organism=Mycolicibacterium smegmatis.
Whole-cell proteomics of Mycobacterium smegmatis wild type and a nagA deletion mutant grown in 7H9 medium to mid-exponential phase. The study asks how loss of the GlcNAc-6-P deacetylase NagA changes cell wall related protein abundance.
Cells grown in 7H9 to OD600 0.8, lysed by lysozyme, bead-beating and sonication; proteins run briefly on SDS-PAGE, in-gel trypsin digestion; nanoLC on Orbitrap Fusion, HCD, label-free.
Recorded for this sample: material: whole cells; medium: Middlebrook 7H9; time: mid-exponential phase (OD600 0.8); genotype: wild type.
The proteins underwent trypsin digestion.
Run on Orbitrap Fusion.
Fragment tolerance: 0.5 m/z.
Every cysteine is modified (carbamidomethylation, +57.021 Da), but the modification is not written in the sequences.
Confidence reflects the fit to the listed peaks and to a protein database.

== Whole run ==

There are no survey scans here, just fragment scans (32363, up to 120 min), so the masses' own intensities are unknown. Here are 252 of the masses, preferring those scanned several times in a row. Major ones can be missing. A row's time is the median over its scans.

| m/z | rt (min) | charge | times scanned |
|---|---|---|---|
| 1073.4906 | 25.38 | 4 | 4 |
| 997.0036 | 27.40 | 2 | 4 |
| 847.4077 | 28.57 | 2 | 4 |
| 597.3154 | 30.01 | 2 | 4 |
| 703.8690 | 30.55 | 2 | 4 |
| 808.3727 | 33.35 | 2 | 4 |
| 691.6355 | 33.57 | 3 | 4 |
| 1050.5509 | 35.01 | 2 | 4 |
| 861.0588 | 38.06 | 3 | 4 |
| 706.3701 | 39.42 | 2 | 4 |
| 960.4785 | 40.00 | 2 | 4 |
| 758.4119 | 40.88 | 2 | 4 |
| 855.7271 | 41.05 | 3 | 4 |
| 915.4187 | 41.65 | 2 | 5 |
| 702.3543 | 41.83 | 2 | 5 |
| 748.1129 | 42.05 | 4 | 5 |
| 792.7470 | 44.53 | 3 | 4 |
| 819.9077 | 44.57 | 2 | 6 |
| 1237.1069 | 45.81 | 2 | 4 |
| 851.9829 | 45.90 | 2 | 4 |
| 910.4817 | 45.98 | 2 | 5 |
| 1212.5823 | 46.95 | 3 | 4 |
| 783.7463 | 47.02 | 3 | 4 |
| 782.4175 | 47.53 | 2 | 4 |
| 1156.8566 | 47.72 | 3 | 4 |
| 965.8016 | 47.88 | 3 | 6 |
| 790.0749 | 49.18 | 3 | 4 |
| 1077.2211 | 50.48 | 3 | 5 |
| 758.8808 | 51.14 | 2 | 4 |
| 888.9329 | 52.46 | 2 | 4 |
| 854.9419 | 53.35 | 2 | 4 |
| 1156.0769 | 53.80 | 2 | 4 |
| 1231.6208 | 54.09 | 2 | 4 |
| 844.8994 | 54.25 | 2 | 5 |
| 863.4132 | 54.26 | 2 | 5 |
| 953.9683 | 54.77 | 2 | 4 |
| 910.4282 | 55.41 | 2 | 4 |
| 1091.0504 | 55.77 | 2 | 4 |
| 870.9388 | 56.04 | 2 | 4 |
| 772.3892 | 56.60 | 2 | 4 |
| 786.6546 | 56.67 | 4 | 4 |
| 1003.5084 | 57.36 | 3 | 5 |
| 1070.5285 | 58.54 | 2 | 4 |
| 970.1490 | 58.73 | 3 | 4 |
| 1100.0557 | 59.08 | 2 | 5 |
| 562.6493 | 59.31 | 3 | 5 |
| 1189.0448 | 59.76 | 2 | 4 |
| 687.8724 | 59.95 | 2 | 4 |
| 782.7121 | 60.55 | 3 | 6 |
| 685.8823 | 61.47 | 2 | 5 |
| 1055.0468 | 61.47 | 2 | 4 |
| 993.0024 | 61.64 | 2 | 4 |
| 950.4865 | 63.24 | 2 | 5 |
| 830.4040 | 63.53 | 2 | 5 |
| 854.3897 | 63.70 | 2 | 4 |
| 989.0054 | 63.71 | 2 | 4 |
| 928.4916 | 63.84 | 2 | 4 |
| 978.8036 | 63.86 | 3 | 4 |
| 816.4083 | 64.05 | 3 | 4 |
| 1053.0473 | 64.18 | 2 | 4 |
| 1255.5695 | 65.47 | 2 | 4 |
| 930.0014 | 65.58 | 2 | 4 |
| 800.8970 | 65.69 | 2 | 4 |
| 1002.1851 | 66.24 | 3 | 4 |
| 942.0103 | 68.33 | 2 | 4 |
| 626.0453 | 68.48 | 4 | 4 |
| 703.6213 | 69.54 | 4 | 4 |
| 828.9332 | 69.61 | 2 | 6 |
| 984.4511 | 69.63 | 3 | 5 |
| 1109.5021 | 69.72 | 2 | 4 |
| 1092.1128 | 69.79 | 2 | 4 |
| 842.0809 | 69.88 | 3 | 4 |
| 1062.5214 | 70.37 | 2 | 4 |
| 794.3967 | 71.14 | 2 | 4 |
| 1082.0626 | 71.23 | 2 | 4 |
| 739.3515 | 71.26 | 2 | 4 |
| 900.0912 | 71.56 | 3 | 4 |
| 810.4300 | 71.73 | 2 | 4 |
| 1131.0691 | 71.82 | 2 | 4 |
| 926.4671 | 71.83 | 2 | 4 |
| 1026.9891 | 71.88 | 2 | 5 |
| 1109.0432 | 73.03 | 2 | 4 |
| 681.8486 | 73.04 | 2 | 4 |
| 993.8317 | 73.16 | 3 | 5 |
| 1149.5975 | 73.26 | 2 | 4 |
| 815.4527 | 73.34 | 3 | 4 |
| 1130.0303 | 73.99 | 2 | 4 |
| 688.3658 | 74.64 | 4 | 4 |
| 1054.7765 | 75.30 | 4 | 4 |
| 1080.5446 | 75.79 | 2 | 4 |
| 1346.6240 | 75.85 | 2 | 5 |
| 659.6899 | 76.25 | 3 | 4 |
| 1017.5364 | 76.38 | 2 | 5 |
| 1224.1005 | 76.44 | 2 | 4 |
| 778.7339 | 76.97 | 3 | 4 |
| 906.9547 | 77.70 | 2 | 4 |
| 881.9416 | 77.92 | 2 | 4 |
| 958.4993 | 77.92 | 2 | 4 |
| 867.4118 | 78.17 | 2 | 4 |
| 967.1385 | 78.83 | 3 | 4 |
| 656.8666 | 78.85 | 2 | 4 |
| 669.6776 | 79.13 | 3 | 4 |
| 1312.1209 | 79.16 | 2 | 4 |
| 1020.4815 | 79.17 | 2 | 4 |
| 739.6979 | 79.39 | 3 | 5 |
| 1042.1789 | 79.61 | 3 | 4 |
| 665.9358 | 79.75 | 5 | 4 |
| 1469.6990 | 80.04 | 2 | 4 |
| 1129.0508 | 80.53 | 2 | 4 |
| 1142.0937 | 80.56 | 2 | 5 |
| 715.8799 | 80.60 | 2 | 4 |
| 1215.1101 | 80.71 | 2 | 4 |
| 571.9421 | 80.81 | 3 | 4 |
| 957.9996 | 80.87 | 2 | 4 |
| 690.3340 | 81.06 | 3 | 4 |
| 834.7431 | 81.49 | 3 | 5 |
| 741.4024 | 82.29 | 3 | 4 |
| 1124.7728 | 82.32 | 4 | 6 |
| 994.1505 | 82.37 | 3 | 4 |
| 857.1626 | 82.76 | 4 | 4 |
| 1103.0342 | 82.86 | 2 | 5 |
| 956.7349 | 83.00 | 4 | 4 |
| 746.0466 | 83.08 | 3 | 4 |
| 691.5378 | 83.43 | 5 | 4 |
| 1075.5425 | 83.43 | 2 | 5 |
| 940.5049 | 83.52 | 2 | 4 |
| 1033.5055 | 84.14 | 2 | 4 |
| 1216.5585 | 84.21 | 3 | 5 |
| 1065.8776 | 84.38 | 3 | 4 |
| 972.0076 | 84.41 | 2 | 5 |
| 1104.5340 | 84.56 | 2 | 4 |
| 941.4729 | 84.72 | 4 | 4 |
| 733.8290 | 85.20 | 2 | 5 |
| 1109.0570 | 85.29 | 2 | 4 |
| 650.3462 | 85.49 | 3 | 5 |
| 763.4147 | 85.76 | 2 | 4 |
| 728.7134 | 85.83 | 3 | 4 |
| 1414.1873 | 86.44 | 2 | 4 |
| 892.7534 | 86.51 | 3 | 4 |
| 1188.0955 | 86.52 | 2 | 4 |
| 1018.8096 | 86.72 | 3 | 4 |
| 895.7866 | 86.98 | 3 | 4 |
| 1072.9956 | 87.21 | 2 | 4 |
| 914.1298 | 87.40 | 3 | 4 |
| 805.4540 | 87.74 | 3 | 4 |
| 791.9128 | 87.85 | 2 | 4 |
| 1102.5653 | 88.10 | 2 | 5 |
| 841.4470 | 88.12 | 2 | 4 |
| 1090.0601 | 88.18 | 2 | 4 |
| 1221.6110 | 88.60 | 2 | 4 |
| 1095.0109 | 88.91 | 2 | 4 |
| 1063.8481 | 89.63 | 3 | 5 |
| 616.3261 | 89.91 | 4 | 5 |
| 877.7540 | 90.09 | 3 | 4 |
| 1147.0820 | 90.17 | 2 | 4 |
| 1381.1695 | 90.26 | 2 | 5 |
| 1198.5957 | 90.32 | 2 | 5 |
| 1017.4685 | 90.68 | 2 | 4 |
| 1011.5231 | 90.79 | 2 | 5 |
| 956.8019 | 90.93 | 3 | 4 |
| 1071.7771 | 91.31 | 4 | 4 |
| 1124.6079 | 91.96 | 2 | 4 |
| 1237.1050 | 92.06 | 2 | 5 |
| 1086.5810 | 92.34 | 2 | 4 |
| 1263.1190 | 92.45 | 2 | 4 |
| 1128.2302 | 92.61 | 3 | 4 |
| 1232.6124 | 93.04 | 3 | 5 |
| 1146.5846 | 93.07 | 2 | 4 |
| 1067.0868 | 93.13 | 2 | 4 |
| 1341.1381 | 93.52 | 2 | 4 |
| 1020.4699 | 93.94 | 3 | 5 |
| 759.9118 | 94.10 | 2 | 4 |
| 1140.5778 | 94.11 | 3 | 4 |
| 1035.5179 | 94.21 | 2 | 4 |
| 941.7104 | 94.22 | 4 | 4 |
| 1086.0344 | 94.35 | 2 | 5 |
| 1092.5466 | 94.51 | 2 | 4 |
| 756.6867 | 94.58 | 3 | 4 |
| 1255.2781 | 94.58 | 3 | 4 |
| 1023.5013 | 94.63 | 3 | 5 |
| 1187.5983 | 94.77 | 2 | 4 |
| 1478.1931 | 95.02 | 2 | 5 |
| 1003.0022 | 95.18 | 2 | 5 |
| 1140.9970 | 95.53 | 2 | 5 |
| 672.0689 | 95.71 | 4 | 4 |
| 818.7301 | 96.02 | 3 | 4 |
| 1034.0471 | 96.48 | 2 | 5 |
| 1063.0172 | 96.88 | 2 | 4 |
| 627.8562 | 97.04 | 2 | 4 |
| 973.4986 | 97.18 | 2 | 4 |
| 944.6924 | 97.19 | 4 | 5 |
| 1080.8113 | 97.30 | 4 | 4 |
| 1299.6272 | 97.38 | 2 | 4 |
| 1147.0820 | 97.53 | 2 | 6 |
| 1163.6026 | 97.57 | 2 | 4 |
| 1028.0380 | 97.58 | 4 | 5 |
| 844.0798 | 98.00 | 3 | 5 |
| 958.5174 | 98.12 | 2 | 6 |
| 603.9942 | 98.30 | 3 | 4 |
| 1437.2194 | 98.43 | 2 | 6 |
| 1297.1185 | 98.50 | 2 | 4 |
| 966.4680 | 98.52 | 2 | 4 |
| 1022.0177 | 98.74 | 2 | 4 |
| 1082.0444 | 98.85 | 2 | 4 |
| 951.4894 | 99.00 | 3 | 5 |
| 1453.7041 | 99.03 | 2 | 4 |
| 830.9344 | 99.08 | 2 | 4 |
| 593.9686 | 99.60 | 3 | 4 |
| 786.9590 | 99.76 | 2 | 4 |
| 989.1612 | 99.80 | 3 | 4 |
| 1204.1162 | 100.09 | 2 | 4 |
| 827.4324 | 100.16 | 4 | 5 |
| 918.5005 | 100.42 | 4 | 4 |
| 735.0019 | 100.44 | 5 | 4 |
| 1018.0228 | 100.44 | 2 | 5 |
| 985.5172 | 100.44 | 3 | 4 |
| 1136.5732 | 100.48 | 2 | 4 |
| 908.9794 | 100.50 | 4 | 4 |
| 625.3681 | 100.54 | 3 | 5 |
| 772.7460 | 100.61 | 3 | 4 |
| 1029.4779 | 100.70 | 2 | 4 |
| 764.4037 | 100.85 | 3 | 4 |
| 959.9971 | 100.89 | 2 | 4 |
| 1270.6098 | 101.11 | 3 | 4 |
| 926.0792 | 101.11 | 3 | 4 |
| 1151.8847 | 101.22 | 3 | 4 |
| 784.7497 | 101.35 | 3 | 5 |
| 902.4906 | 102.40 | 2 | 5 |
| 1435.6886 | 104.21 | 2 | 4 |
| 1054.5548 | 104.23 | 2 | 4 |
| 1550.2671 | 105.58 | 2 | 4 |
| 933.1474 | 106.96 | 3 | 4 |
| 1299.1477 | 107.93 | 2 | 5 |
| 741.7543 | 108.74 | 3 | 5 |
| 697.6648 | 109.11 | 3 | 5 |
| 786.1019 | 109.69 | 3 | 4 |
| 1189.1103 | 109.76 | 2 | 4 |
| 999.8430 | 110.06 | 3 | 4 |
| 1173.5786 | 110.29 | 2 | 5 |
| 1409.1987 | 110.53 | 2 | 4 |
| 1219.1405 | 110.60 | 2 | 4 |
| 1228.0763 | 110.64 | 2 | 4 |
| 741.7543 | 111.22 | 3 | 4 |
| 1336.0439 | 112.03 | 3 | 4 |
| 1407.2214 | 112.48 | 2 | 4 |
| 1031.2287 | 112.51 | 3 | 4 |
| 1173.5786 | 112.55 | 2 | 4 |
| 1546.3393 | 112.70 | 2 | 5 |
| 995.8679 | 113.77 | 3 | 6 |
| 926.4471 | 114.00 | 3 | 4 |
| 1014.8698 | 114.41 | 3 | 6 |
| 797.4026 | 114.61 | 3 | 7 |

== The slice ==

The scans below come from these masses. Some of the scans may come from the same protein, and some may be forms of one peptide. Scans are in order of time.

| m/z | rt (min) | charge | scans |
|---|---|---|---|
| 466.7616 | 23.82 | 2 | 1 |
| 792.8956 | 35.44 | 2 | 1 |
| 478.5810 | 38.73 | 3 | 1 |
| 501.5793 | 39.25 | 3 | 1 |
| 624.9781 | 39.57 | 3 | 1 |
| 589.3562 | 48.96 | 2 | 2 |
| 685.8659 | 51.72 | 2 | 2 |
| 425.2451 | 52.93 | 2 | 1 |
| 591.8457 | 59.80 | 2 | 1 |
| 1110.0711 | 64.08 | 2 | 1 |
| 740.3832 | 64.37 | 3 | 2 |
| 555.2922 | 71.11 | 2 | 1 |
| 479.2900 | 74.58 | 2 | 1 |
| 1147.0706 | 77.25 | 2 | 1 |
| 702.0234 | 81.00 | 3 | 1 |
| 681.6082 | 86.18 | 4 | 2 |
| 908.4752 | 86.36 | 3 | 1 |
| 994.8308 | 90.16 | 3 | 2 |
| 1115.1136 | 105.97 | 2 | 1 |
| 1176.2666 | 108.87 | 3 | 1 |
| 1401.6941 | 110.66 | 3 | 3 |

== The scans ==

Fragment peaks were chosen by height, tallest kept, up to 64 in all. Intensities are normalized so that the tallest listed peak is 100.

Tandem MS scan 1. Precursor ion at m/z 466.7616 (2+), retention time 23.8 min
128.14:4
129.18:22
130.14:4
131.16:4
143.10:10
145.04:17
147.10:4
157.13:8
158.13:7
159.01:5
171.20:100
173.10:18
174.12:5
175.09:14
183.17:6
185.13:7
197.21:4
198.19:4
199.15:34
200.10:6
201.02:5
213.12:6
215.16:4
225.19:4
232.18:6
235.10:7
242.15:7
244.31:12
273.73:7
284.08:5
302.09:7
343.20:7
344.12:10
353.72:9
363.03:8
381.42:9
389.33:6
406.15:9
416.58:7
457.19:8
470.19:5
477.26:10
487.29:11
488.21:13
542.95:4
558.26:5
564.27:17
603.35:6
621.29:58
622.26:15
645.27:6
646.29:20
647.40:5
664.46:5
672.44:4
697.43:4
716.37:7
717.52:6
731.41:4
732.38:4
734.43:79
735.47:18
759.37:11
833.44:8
Peak identities: 175.09 is y1, 232.18 is y2, 406.15 is y4, 477.26 is y5, 564.27 is y6, 621.29 is y7, 734.43 is y8, 833.44 is y9, 199.15 is b2, 157.13 is y1-H2O, 215.16 is y2-NH3, 603.35 is y7-H2O, 716.37 is y8-H2O, 171.20 is a2, 622.26 is y7 13C, 735.47 is y8 13C
Likeliest peptide: VVLGSASSGR
Estimated confidence: 0.99
Runners-up: n/a

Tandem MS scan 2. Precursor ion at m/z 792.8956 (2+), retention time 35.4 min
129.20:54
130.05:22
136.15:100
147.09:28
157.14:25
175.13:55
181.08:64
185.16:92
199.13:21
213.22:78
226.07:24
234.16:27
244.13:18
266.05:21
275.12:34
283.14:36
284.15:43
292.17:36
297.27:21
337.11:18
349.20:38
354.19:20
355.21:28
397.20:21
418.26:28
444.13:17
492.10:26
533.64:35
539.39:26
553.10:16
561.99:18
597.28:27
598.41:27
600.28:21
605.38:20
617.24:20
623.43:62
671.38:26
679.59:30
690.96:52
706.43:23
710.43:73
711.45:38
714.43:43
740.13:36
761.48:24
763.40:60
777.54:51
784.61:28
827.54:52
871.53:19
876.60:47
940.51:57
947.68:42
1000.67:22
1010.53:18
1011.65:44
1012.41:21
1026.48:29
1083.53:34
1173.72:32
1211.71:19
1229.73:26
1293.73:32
Peak identities: 147.09 is y1, 284.15 is y2, 397.20 is y3, 623.43 is y5, 827.54 is y7, 940.51 is y8, 1011.65 is y9, 1293.73 is y12, 292.17 is b2, 349.20 is b3, 129.20 is y1-H2O, 605.38 is y5-H2O, 275.12 is b2-NH3, 418.26 is a4
Likeliest peptide: YQGPQALGM[Oxidation]PELHK
Estimated confidence: 0.99
Runners-up: n/a

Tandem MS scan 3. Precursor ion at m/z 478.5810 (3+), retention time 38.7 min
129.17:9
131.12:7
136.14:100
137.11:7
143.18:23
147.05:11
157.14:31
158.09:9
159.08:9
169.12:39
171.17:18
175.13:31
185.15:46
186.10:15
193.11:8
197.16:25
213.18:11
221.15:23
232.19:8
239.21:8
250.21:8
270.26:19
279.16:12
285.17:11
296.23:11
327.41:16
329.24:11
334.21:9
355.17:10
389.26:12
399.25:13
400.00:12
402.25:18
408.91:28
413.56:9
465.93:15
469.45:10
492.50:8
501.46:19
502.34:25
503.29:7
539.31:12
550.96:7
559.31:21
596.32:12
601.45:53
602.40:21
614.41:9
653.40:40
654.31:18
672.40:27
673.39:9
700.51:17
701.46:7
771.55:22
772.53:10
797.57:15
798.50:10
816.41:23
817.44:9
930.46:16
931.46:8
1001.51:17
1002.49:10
Peak identities: 175.13 is y1, 232.19 is y2, 402.25 is y4, 539.31 is y5, 270.26 is y5++, 596.32 is y6, 653.40 is y7, 327.41 is y7++, 816.41 is y8, 408.91 is y8++, 930.46 is y9, 465.93 is y9++, 1001.51 is y10, 501.46 is y10++, 550.96 is y11++, 221.15 is b2, 334.21 is b3, 157.14 is y1-H2O, 193.11 is a2, 136.14 is imm Y, 654.31 is y7 13C, 817.44 is y8 13C, 931.46 is y9 13C, 1002.49 is y10 13C
Likeliest peptide: YGIVANYGGHGIGR
Estimated confidence: 0.99
Runners-up: n/a

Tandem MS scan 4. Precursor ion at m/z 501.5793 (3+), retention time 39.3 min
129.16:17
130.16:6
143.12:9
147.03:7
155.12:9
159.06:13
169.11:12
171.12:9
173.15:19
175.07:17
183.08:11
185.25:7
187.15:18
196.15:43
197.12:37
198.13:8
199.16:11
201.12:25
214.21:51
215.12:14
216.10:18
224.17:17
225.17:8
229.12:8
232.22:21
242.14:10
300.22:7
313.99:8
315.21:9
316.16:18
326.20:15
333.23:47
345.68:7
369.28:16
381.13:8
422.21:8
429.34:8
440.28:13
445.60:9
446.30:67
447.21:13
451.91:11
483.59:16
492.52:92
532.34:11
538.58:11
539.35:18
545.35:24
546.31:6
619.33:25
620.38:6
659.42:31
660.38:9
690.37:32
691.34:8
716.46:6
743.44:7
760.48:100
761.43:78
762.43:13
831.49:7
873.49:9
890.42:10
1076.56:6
Peak identities: 175.07 is y1, 232.22 is y2, 369.28 is y3, 185.25 is y3++, 532.34 is y4, 619.33 is y5, 690.37 is y6, 345.68 is y6++, 381.13 is y7++, 890.42 is y8, 445.60 is y8++, 1076.56 is y10, 201.12 is b2, 214.21 is y2-H2O, 743.44 is y7-H2O, 183.08 is b2-H2O, 173.15 is a2, 620.38 is y5 13C, 691.34 is y6 13C
Likeliest peptide: EALLDAEAASYHGR
Estimated confidence: 0.99
Runners-up: n/a

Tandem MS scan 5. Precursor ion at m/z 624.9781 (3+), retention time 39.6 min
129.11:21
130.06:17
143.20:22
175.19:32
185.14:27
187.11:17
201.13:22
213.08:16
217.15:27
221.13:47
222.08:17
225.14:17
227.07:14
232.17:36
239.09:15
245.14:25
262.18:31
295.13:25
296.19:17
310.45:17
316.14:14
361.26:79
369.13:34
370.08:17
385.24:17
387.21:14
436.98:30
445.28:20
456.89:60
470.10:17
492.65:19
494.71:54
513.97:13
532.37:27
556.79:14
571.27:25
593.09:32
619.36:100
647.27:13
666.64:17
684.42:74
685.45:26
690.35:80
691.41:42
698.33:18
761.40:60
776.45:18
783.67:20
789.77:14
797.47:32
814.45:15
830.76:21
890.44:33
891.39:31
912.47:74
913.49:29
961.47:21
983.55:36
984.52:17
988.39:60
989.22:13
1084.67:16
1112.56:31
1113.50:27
Compared with scan 4, this peptide measures about 370.20 Da heavier. The peaks in common include scan 4's y1, y2, y3, y3++, y4, y5, y6 and y8. Moved by the same mass: scan 4's b2 to 571.27 (b5 here).
Peak identities: 175.19 is y1, 232.17 is y2, 369.13 is y3, 185.14 is y3++, 532.37 is y4, 619.36 is y5, 310.45 is y5++, 690.35 is y6, 761.40 is y7, 890.44 is y8, 961.47 is y9, 571.27 is b5, 684.42 is b6, 797.47 is b7, 912.47 is b8, 456.89 is b8++, 983.55 is b9, 1112.56 is b10, 556.79 is b10++, 187.11 is a2, 685.45 is b6 13C, 691.41 is y6 13C, 913.49 is b8 13C, 984.52 is b9 13C, 1113.50 is b10 13C
Likeliest peptide: VDREALLDAEAASYHGR
Estimated confidence: 0.99
Runners-up: n/a

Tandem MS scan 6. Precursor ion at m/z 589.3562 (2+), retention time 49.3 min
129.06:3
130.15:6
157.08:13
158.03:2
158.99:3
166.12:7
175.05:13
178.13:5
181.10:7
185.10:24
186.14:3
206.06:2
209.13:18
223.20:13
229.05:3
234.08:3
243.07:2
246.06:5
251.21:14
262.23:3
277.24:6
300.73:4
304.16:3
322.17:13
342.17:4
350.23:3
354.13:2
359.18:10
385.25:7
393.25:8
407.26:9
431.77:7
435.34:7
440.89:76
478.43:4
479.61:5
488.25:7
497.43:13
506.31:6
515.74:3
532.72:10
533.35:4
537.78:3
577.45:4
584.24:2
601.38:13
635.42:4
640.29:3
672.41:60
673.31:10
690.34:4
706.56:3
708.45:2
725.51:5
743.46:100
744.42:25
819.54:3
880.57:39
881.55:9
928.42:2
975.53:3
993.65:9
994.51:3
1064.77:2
Peak identities: 175.05 is y1, 246.06 is y2, 359.18 is y3, 601.38 is y5, 672.41 is y6, 743.46 is y7, 880.57 is y8, 440.89 is y8++, 993.65 is y9, 497.43 is y9++, 1064.77 is y10, 532.72 is y10++, 185.10 is b2, 435.34 is b4, 506.31 is b5, 577.45 is b6, 690.34 is b7, 819.54 is b8, 229.05 is y2-NH3, 342.17 is y3-NH3, 725.51 is y7-H2O, 407.26 is a4, 157.08 is y1-H2O or a2, 673.31 is y6 13C, 744.42 is y7 13C, 881.55 is y8 13C, 994.51 is y9 13C
Likeliest peptide: IALHAALELAR
Estimated confidence: 0.99
Runners-up: n/a

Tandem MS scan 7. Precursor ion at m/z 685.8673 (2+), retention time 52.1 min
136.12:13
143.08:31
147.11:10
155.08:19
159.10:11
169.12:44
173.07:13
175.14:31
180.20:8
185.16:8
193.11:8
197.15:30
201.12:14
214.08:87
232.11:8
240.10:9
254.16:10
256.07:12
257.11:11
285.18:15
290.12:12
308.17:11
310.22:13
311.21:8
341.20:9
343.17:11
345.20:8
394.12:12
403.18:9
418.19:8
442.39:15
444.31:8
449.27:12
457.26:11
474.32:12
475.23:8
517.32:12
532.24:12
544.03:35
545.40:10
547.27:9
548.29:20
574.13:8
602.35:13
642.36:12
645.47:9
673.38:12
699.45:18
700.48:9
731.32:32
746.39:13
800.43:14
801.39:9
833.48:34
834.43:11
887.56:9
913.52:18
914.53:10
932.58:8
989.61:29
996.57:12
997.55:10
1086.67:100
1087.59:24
Peak identities: 175.14 is y1, 290.12 is y2, 403.18 is y3, 532.24 is y4, 645.47 is y5, 746.39 is y6, 833.48 is y7, 932.58 is y8, 989.61 is y9, 1086.67 is y10, 544.03 is y10++, 143.08 is b2, 214.08 is b3, 285.18 is b4, 834.43 is y7 13C, 1087.59 is y10 13C
Likeliest peptide: AAAAPGVSTLELDR
Estimated confidence: 0.99
Runners-up: n/a

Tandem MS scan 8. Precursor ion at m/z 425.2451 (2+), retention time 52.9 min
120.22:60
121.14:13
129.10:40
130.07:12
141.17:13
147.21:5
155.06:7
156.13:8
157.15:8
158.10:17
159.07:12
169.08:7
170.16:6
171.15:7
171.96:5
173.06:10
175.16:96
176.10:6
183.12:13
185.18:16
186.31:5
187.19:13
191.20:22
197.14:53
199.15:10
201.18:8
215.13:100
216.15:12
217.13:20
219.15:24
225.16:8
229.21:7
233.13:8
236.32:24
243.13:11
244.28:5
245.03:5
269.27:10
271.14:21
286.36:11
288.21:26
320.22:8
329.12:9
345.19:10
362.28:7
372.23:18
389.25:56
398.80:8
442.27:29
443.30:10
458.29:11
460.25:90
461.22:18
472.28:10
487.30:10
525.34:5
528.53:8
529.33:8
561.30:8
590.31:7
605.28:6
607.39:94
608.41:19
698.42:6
Peak identities: 175.16 is y1, 288.21 is y2, 389.25 is y3, 460.25 is y4, 607.39 is y5, 243.13 is b2, 158.10 is y1-NH3, 271.14 is y2-NH3, 442.27 is y4-H2O, 590.31 is y5-NH3, 225.16 is b2-H2O, 215.13 is a2, 362.28 is a3, 372.23 is b3-H2O or y3-NH3, 120.22 is imm F, 443.30 is y4-H2O 13C, 608.41 is y5 13C
Likeliest peptide: ELFATLR
Estimated confidence: 0.99
Runners-up: n/a

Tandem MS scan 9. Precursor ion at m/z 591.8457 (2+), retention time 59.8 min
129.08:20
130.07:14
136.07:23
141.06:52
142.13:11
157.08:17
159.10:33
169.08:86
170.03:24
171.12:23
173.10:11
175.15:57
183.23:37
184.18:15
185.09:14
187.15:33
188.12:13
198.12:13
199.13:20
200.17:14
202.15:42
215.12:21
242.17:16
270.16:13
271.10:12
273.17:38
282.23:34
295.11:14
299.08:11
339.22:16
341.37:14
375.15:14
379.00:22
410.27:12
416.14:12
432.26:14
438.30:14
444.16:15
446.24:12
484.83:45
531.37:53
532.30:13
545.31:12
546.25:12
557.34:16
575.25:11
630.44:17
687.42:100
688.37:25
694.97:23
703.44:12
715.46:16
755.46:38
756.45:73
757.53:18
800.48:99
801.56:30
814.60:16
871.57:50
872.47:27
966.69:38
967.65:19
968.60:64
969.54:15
Peak identities: 175.15 is y1, 531.37 is y4, 630.44 is y5, 687.42 is y6, 800.48 is y7, 871.57 is y8, 968.60 is y9, 484.83 is y9++, 215.12 is b2, 157.08 is y1-H2O, 273.17 is y2-NH3, 187.15 is a2, 532.30 is y4 13C, 688.37 is y6 13C, 801.56 is y7 13C, 872.47 is y8 13C, 969.54 is y9 13C
Likeliest peptide: LTPALGVLQDR
Estimated confidence: 0.99
Runners-up: n/a

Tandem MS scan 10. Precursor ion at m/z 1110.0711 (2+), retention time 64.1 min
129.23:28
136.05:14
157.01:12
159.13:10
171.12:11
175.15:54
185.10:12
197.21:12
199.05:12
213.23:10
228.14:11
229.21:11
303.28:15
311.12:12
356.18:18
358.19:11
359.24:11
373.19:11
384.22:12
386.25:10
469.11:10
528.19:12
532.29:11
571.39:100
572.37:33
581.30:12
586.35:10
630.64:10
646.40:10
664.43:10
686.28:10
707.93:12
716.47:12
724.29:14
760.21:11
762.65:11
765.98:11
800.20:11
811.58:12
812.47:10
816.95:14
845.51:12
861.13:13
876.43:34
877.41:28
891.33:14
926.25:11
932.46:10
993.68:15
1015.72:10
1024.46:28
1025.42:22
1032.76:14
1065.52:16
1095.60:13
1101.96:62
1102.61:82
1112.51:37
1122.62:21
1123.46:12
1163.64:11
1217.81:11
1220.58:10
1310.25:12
Peak identities: 175.15 is y1, 571.39 is y5, 686.28 is y6, 358.19 is b4, 1163.64 is b12, 157.01 is y1-H2O, 1095.60 is y12-H2O, 197.21 is b2-NH3, 129.23 is a1, 1101.96 is parent-NH3++, 136.05 is imm Y, 572.37 is y5 13C
Likeliest peptide: RGSGYAVAALCGAGGQGDALVLR
Estimated confidence: 0.90
Runners-up: n/a

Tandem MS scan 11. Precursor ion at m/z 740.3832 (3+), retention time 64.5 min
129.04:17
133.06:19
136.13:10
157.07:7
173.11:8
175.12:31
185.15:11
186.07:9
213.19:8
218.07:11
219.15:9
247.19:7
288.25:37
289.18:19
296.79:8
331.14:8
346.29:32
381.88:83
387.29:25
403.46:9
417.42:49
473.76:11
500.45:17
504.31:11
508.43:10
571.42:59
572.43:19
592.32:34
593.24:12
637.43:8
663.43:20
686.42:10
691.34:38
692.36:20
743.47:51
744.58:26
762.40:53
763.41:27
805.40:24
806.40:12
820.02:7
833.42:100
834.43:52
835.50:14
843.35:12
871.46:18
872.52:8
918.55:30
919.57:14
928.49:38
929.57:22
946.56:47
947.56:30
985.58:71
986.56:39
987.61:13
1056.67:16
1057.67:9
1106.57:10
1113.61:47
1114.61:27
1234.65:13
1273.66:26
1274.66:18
Same neutral mass as scan 10, in a different charge state and at about the same time. Recurring here: that scan's y1, y5 and y6.
Peak identities: 175.12 is y1, 288.25 is y2, 387.29 is y3, 500.45 is y4, 571.42 is y5, 686.42 is y6, 743.47 is y7, 871.46 is y8, 928.49 is y9, 985.58 is y10, 1056.67 is y11, 1113.61 is y12, 1273.66 is y13, 592.32 is b6, 296.79 is b6++, 691.34 is b7, 346.29 is b7++, 762.40 is b8, 381.88 is b8++, 833.42 is b9, 417.42 is b9++, 946.56 is b10, 473.76 is b10++, 1106.57 is b11, 1234.65 is b13, 157.07 is y1-H2O, 504.31 is b5-NH3, 129.04 is a1, 918.55 is a10, 136.13 is imm Y, 572.43 is y5 13C, 593.24 is b6 13C, 692.36 is b7 13C, 744.58 is y7 13C, 763.41 is b8 13C, 834.43 is b9 13C, 872.52 is y8 13C, 929.57 is y9 13C, 947.56 is b10 13C, 986.56 is y10 13C, 1057.67 is y11 13C, 1114.61 is y12 13C, 1274.66 is y13 13C
Likeliest peptide: RGSGYAVAALCGAGGQGDALVLR
Estimated confidence: 0.99
Runners-up: n/a

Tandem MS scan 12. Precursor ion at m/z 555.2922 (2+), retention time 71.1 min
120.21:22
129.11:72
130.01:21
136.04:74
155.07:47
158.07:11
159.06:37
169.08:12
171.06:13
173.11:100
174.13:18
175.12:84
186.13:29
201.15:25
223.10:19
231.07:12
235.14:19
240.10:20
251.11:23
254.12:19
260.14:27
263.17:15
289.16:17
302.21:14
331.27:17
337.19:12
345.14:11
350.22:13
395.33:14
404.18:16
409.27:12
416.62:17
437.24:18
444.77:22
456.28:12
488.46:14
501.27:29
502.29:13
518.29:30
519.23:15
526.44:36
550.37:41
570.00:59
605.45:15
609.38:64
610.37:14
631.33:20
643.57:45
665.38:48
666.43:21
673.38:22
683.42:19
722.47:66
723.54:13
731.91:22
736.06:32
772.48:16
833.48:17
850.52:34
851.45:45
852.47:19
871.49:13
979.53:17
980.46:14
Peak identities: 175.12 is y1, 409.27 is y3, 609.38 is y5, 722.47 is y6, 850.52 is y7, 129.11 is b2, 260.14 is b3, 501.27 is b5, 833.48 is y7-NH3, 683.42 is b7-H2O, 673.38 is a7, 120.21 is imm F, 610.37 is y5 13C, 723.54 is y6 13C
Likeliest peptide: AGMQLSLFSR
Estimated confidence: 0.99
Runners-up: n/a

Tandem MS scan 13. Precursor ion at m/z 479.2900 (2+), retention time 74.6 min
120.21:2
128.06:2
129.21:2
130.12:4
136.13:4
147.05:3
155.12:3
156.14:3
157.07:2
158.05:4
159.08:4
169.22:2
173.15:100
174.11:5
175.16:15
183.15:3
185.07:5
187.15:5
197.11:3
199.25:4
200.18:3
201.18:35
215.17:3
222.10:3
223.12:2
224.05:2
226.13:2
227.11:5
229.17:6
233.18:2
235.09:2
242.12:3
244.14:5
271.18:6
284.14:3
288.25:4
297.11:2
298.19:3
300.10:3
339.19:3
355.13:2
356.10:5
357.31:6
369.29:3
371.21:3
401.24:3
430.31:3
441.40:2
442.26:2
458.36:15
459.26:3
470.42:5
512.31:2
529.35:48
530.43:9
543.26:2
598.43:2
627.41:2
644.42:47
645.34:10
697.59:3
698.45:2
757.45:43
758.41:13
Peak identities: 175.16 is y1, 288.25 is y2, 458.36 is y4, 529.35 is y5, 644.42 is y6, 757.45 is y7, 201.18 is b2, 271.18 is y2-NH3, 512.31 is y5-NH3, 627.41 is y6-NH3, 183.15 is b2-H2O, 173.15 is a2, 459.26 is y4 13C, 530.43 is y5 13C, 645.34 is y6 13C, 758.41 is y7 13C
Likeliest peptide: SLLDAGLLR
Estimated confidence: 0.99
Runners-up: n/a

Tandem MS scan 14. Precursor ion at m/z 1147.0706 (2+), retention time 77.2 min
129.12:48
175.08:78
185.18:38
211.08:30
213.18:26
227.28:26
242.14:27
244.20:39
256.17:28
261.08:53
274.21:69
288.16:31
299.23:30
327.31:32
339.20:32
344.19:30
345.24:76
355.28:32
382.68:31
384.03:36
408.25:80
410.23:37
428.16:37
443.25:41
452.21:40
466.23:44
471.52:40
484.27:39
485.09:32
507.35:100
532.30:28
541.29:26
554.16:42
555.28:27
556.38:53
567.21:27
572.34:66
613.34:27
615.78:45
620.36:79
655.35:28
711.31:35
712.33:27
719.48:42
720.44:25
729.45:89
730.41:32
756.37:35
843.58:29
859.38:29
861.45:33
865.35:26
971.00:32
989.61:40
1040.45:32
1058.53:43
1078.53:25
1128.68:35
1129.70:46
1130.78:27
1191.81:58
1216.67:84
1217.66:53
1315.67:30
Peak identities: 261.08 is y2, 408.25 is y3, 507.35 is y4, 620.36 is y5, 719.48 is y6, 989.61 is y10, 1191.81 is y12, 274.21 is b3, 129.12 is y1-H2O, 843.58 is y8-H2O, 256.17 is b3-H2O, 541.29 is b6-H2O, 756.37 is b9-H2O, 861.45 is b10 or y8, 720.44 is y6 13C
Likeliest peptide: DGTITAGSASQISDGAAAVIVM[Oxidation]NK
Estimated confidence: 0.90
Runners-up: n/a

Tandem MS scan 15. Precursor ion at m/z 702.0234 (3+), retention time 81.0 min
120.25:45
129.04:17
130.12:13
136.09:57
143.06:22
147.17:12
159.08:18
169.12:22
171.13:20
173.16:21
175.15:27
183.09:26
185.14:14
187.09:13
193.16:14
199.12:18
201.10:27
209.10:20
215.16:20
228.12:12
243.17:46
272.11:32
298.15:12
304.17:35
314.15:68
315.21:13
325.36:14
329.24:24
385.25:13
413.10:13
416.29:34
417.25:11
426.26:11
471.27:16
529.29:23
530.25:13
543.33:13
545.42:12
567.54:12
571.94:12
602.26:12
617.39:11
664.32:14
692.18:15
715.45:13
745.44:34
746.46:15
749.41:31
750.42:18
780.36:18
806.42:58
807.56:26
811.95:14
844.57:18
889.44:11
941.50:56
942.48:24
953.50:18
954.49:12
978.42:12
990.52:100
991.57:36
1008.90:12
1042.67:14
Peak identities: 175.15 is y1, 304.17 is y2, 617.39 is y5, 745.44 is y7, 844.57 is y8, 941.50 is y9, 471.27 is y9++, 1042.67 is y10, 143.06 is b2, 272.11 is b3, 543.33 is b6, 136.09 is imm Y, 746.46 is y7 13C, 942.48 is y9 13C
Likeliest peptide: AAEVTALGDAYTPVGAVVDER
Estimated confidence: 0.99
Runners-up: n/a

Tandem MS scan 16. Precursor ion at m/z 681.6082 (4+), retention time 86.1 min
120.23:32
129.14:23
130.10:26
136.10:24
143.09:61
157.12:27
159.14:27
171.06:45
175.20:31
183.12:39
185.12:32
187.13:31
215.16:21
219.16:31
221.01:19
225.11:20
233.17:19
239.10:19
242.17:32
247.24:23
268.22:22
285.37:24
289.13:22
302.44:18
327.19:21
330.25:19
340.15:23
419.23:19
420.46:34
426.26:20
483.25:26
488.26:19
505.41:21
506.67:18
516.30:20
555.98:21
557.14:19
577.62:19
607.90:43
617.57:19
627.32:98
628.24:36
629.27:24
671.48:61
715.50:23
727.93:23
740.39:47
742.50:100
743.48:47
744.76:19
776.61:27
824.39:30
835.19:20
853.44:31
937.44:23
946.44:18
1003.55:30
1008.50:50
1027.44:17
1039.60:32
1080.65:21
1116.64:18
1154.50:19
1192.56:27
Peak identities: 175.20 is y1, 289.13 is y2, 426.26 is y3, 483.25 is y4, 242.17 is y4++, 627.32 is y6, 740.39 is y7, 853.44 is y8, 1039.60 is y10, 1154.50 is y11, 742.50 is b8, 420.46 is b9++, 505.41 is b11++, 1080.65 is b12, 157.12 is y1-H2O, 776.61 is b17-H2O++, 120.23 is imm F, 628.24 is y6 13C, 743.48 is b8 13C
Likeliest peptide: KGLSEGGIPIGAALFSADGELLGSGHNR
Estimated confidence: 0.99
Runners-up: n/a

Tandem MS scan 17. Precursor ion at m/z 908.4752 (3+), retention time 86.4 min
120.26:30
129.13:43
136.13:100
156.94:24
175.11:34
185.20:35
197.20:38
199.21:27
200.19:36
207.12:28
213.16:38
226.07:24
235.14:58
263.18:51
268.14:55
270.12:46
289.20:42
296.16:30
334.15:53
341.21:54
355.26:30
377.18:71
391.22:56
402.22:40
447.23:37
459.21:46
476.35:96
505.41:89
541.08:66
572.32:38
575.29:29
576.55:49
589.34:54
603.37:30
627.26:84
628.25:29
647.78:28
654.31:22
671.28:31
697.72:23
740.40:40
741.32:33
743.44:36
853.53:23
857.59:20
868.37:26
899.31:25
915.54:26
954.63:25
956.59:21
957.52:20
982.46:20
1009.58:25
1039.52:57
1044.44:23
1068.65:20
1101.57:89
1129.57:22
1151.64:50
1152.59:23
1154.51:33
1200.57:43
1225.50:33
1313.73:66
Same neutral mass as scan 16, in a different charge state and at about the same time. The peaks in common include that scan's b11++, y1, y2, y6, y7, y8, y10 and y11.
Peak identities: 175.11 is y1, 289.20 is y2, 627.26 is y6, 740.40 is y7, 853.53 is y8, 982.46 is y9, 1039.52 is y10, 1154.51 is y11, 1225.50 is y12, 572.32 is b6, 1009.58 is b11, 505.41 is b11++, 541.08 is b12++, 1151.64 is b13, 576.55 is b13++, 1068.65 is b23-H2O++, 120.26 is imm F, 628.25 is y6 13C, 1152.59 is b13 13C
Likeliest peptide: KGLSEGGIPIGAALFSADGELLGSGHNR
Estimated confidence: 0.99
Runners-up: n/a

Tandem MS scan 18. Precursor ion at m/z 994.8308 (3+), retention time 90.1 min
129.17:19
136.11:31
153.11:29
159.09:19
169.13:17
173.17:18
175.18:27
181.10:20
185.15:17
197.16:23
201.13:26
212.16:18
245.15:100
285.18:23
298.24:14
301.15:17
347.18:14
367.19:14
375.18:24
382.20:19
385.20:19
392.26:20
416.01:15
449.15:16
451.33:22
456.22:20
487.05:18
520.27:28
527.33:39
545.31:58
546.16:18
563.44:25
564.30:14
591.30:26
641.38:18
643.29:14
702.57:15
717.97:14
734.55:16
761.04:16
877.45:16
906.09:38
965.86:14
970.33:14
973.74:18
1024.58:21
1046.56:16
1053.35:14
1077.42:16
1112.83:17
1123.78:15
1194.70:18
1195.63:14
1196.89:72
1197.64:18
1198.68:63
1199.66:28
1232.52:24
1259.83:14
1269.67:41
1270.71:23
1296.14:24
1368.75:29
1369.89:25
Peak identities: 175.18 is y1, 375.18 is y3, 545.31 is y5, 1198.68 is y11, 1269.67 is y12, 1368.75 is y13, 1077.42 is y21++, 1112.83 is y22++, 1196.89 is y24++, 1232.52 is y25++, 245.15 is b2, 392.26 is b3, 449.15 is b4, 520.27 is b5, 591.30 is b6, 734.55 is b16++, 527.33 is y5-H2O, 546.16 is y5 13C, 1199.66 is y11 13C, 1270.71 is y12 13C
Likeliest peptide: PM[Oxidation]FGAAPAAAAATSVHFVAPQAIEDGLAER
Estimated confidence: 0.90
Runners-up: n/a

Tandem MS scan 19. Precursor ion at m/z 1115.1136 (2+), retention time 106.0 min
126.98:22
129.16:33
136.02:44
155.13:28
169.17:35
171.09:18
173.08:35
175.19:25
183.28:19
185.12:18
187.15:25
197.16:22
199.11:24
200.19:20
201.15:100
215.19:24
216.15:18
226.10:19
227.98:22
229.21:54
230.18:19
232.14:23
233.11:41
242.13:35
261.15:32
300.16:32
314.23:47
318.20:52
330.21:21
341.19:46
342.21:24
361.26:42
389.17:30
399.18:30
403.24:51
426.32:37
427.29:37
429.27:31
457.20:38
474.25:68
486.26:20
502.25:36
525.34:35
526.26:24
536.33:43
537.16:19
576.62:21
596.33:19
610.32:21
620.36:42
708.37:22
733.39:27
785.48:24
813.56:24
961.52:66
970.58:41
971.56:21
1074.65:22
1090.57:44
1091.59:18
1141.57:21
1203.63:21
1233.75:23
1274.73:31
Peak identities: 620.36 is y6, 733.39 is y7, 961.52 is y9, 1090.57 is y10, 1203.63 is y11, 1274.73 is y12, 155.13 is b2, 318.20 is b3, 502.25 is b5, 129.16 is y1-H2O, 389.17 is y4-NH3, 300.16 is b3-H2O, 126.98 is a2, 403.24 is a4, 474.25 is a5, 136.02 is imm Y, 1091.59 is y10 13C
Likeliest peptide: GPYLAPGSVLAIEPMLTLGTTK
Estimated confidence: 0.90
Runners-up: n/a

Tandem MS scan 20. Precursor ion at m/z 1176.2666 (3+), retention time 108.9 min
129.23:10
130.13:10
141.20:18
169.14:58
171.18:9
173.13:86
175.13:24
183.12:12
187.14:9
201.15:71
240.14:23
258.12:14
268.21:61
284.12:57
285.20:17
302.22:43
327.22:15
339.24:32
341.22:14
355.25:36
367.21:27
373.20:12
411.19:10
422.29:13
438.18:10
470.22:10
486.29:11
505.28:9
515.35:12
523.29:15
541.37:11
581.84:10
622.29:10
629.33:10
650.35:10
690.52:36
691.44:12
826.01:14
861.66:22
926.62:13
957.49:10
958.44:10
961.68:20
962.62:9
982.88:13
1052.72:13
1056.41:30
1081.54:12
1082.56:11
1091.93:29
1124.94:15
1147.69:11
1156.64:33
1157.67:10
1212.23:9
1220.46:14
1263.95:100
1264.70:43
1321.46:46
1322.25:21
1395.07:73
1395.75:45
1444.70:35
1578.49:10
Peak identities: 175.13 is y1, 690.52 is y6, 961.68 is y8, 826.01 is y15++, 861.66 is y16++, 982.88 is y18++, 1056.41 is y19++, 1091.93 is y20++, 1220.46 is y22++, 1263.95 is y23++, 1321.46 is y24++, 1395.07 is y25++, 1444.70 is y26++, 201.15 is b2, 302.22 is b3, 373.20 is b4, 187.14 is b4++, 470.22 is b5, 541.37 is b6, 183.12 is b2-H2O, 284.12 is b3-H2O, 355.25 is b4-H2O, 523.29 is b6-H2O, 173.13 is a2, 691.44 is y6 13C, 962.62 is y8 13C
Likeliest peptide: TVTAPAVVFDSQEAFLEAFGAGELDRDFVGVLR
Estimated confidence: 0.99
Runners-up: n/a

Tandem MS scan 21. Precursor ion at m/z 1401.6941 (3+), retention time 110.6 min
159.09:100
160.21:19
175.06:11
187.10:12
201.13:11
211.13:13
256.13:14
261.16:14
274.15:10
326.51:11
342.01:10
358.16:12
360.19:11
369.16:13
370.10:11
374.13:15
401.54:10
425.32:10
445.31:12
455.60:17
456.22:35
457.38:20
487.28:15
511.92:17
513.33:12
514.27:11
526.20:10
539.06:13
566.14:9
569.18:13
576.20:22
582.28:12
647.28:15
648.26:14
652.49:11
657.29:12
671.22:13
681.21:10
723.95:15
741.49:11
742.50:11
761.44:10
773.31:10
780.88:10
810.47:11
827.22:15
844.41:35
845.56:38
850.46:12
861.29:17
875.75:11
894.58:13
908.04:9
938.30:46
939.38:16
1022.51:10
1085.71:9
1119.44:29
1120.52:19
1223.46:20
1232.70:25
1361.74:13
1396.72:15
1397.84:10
Peak identities: 175.06 is y1, 1232.70 is y11, 652.49 is y12++, 201.13 is b3++, 845.56 is b15++ or y15++, 938.30 is y17++ or b25+++, 159.09 is imm W
Likeliest peptide: FPRDAAPDDLVVHQQDIQAVLNALWSAGAEGIQMQDQR
Estimated confidence: 0.40
Runners-up: n/a

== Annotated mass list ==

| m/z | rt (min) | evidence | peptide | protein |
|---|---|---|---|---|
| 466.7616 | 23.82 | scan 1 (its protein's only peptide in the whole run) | VVLGSASSGR | MSMEG_1811 (rests on one peptide) |
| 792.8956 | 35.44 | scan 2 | YQGPQALGM[Oxidation]PELHK | edd |
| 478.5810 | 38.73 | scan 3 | YGIVANYGGHGIGR | map-1 |
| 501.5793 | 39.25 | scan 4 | EALLDAEAASYHGR | edd |
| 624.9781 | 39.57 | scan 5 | VDREALLDAEAASYHGR | edd |
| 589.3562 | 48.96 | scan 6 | IALHAALELAR | MSMEG_4920 |
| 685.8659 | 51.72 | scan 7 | AAAAPGVSTLELDR | map-1 |
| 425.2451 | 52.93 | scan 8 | ELFATLR | edd |
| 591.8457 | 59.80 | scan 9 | LTPALGVLQDR | edd |
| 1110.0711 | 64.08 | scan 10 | RGSGYAVAALCGAGGQGDALVLR | MSMEG_4920 |
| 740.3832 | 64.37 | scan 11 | RGSGYAVAALCGAGGQGDALVLR | MSMEG_4920 |
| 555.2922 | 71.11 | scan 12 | AGMQLSLFSR | edd |
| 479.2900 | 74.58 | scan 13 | SLLDAGLLR | edd |
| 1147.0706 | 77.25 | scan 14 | DGTITAGSASQISDGAAAVIVM[Oxidation]NK | MSMEG_4920 |
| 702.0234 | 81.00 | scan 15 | AAEVTALGDAYTPVGAVVDER | edd |
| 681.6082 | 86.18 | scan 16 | KGLSEGGIPIGAALFSADGELLGSGHNR | Cytosine deaminase (I7GCP7) |
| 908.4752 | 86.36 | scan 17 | KGLSEGGIPIGAALFSADGELLGSGHNR | Cytosine deaminase (I7GCP7) |
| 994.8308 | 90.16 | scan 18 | PM[Oxidation]FGAAPAAAAATSVHFVAPQAIEDGLAER | - |
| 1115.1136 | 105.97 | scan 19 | GPYLAPGSVLAIEPMLTLGTTK | map-1 |
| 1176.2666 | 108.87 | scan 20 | TVTAPAVVFDSQEAFLEAFGAGELDRDFVGVLR | edd |
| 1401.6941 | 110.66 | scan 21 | FPRDAAPDDLVVHQQDIQAVLNALWSAGAEGIQMQDQR (only a guess) | Conserved membrane protein (I7FVD9), if the peptide is right |

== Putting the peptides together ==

- Scans 2, 4, 5, 8, 9, 12, 13, 15 and 20: 9 peptides of Phosphogluconate dehydratase (edd, A0QP89). These scans cover residues 123-132, 205-221, 268-288, 362-370, 446-503 and 586-592 of its 609 residues.
- Scans 3, 7 and 19: 3 peptides of Methionine aminopeptidase (map-1, I7FYA7). These scans cover residues 40-53, 177-190 and 207-228 of its 265 residues.
- Scans 6, 10, 11 and 14: 3 peptides of Probable acetyl-CoA acetyltransferase (MSMEG_4920, A0R1Y7). These scans cover residues 235-258 and 354-387 of its 388 residues.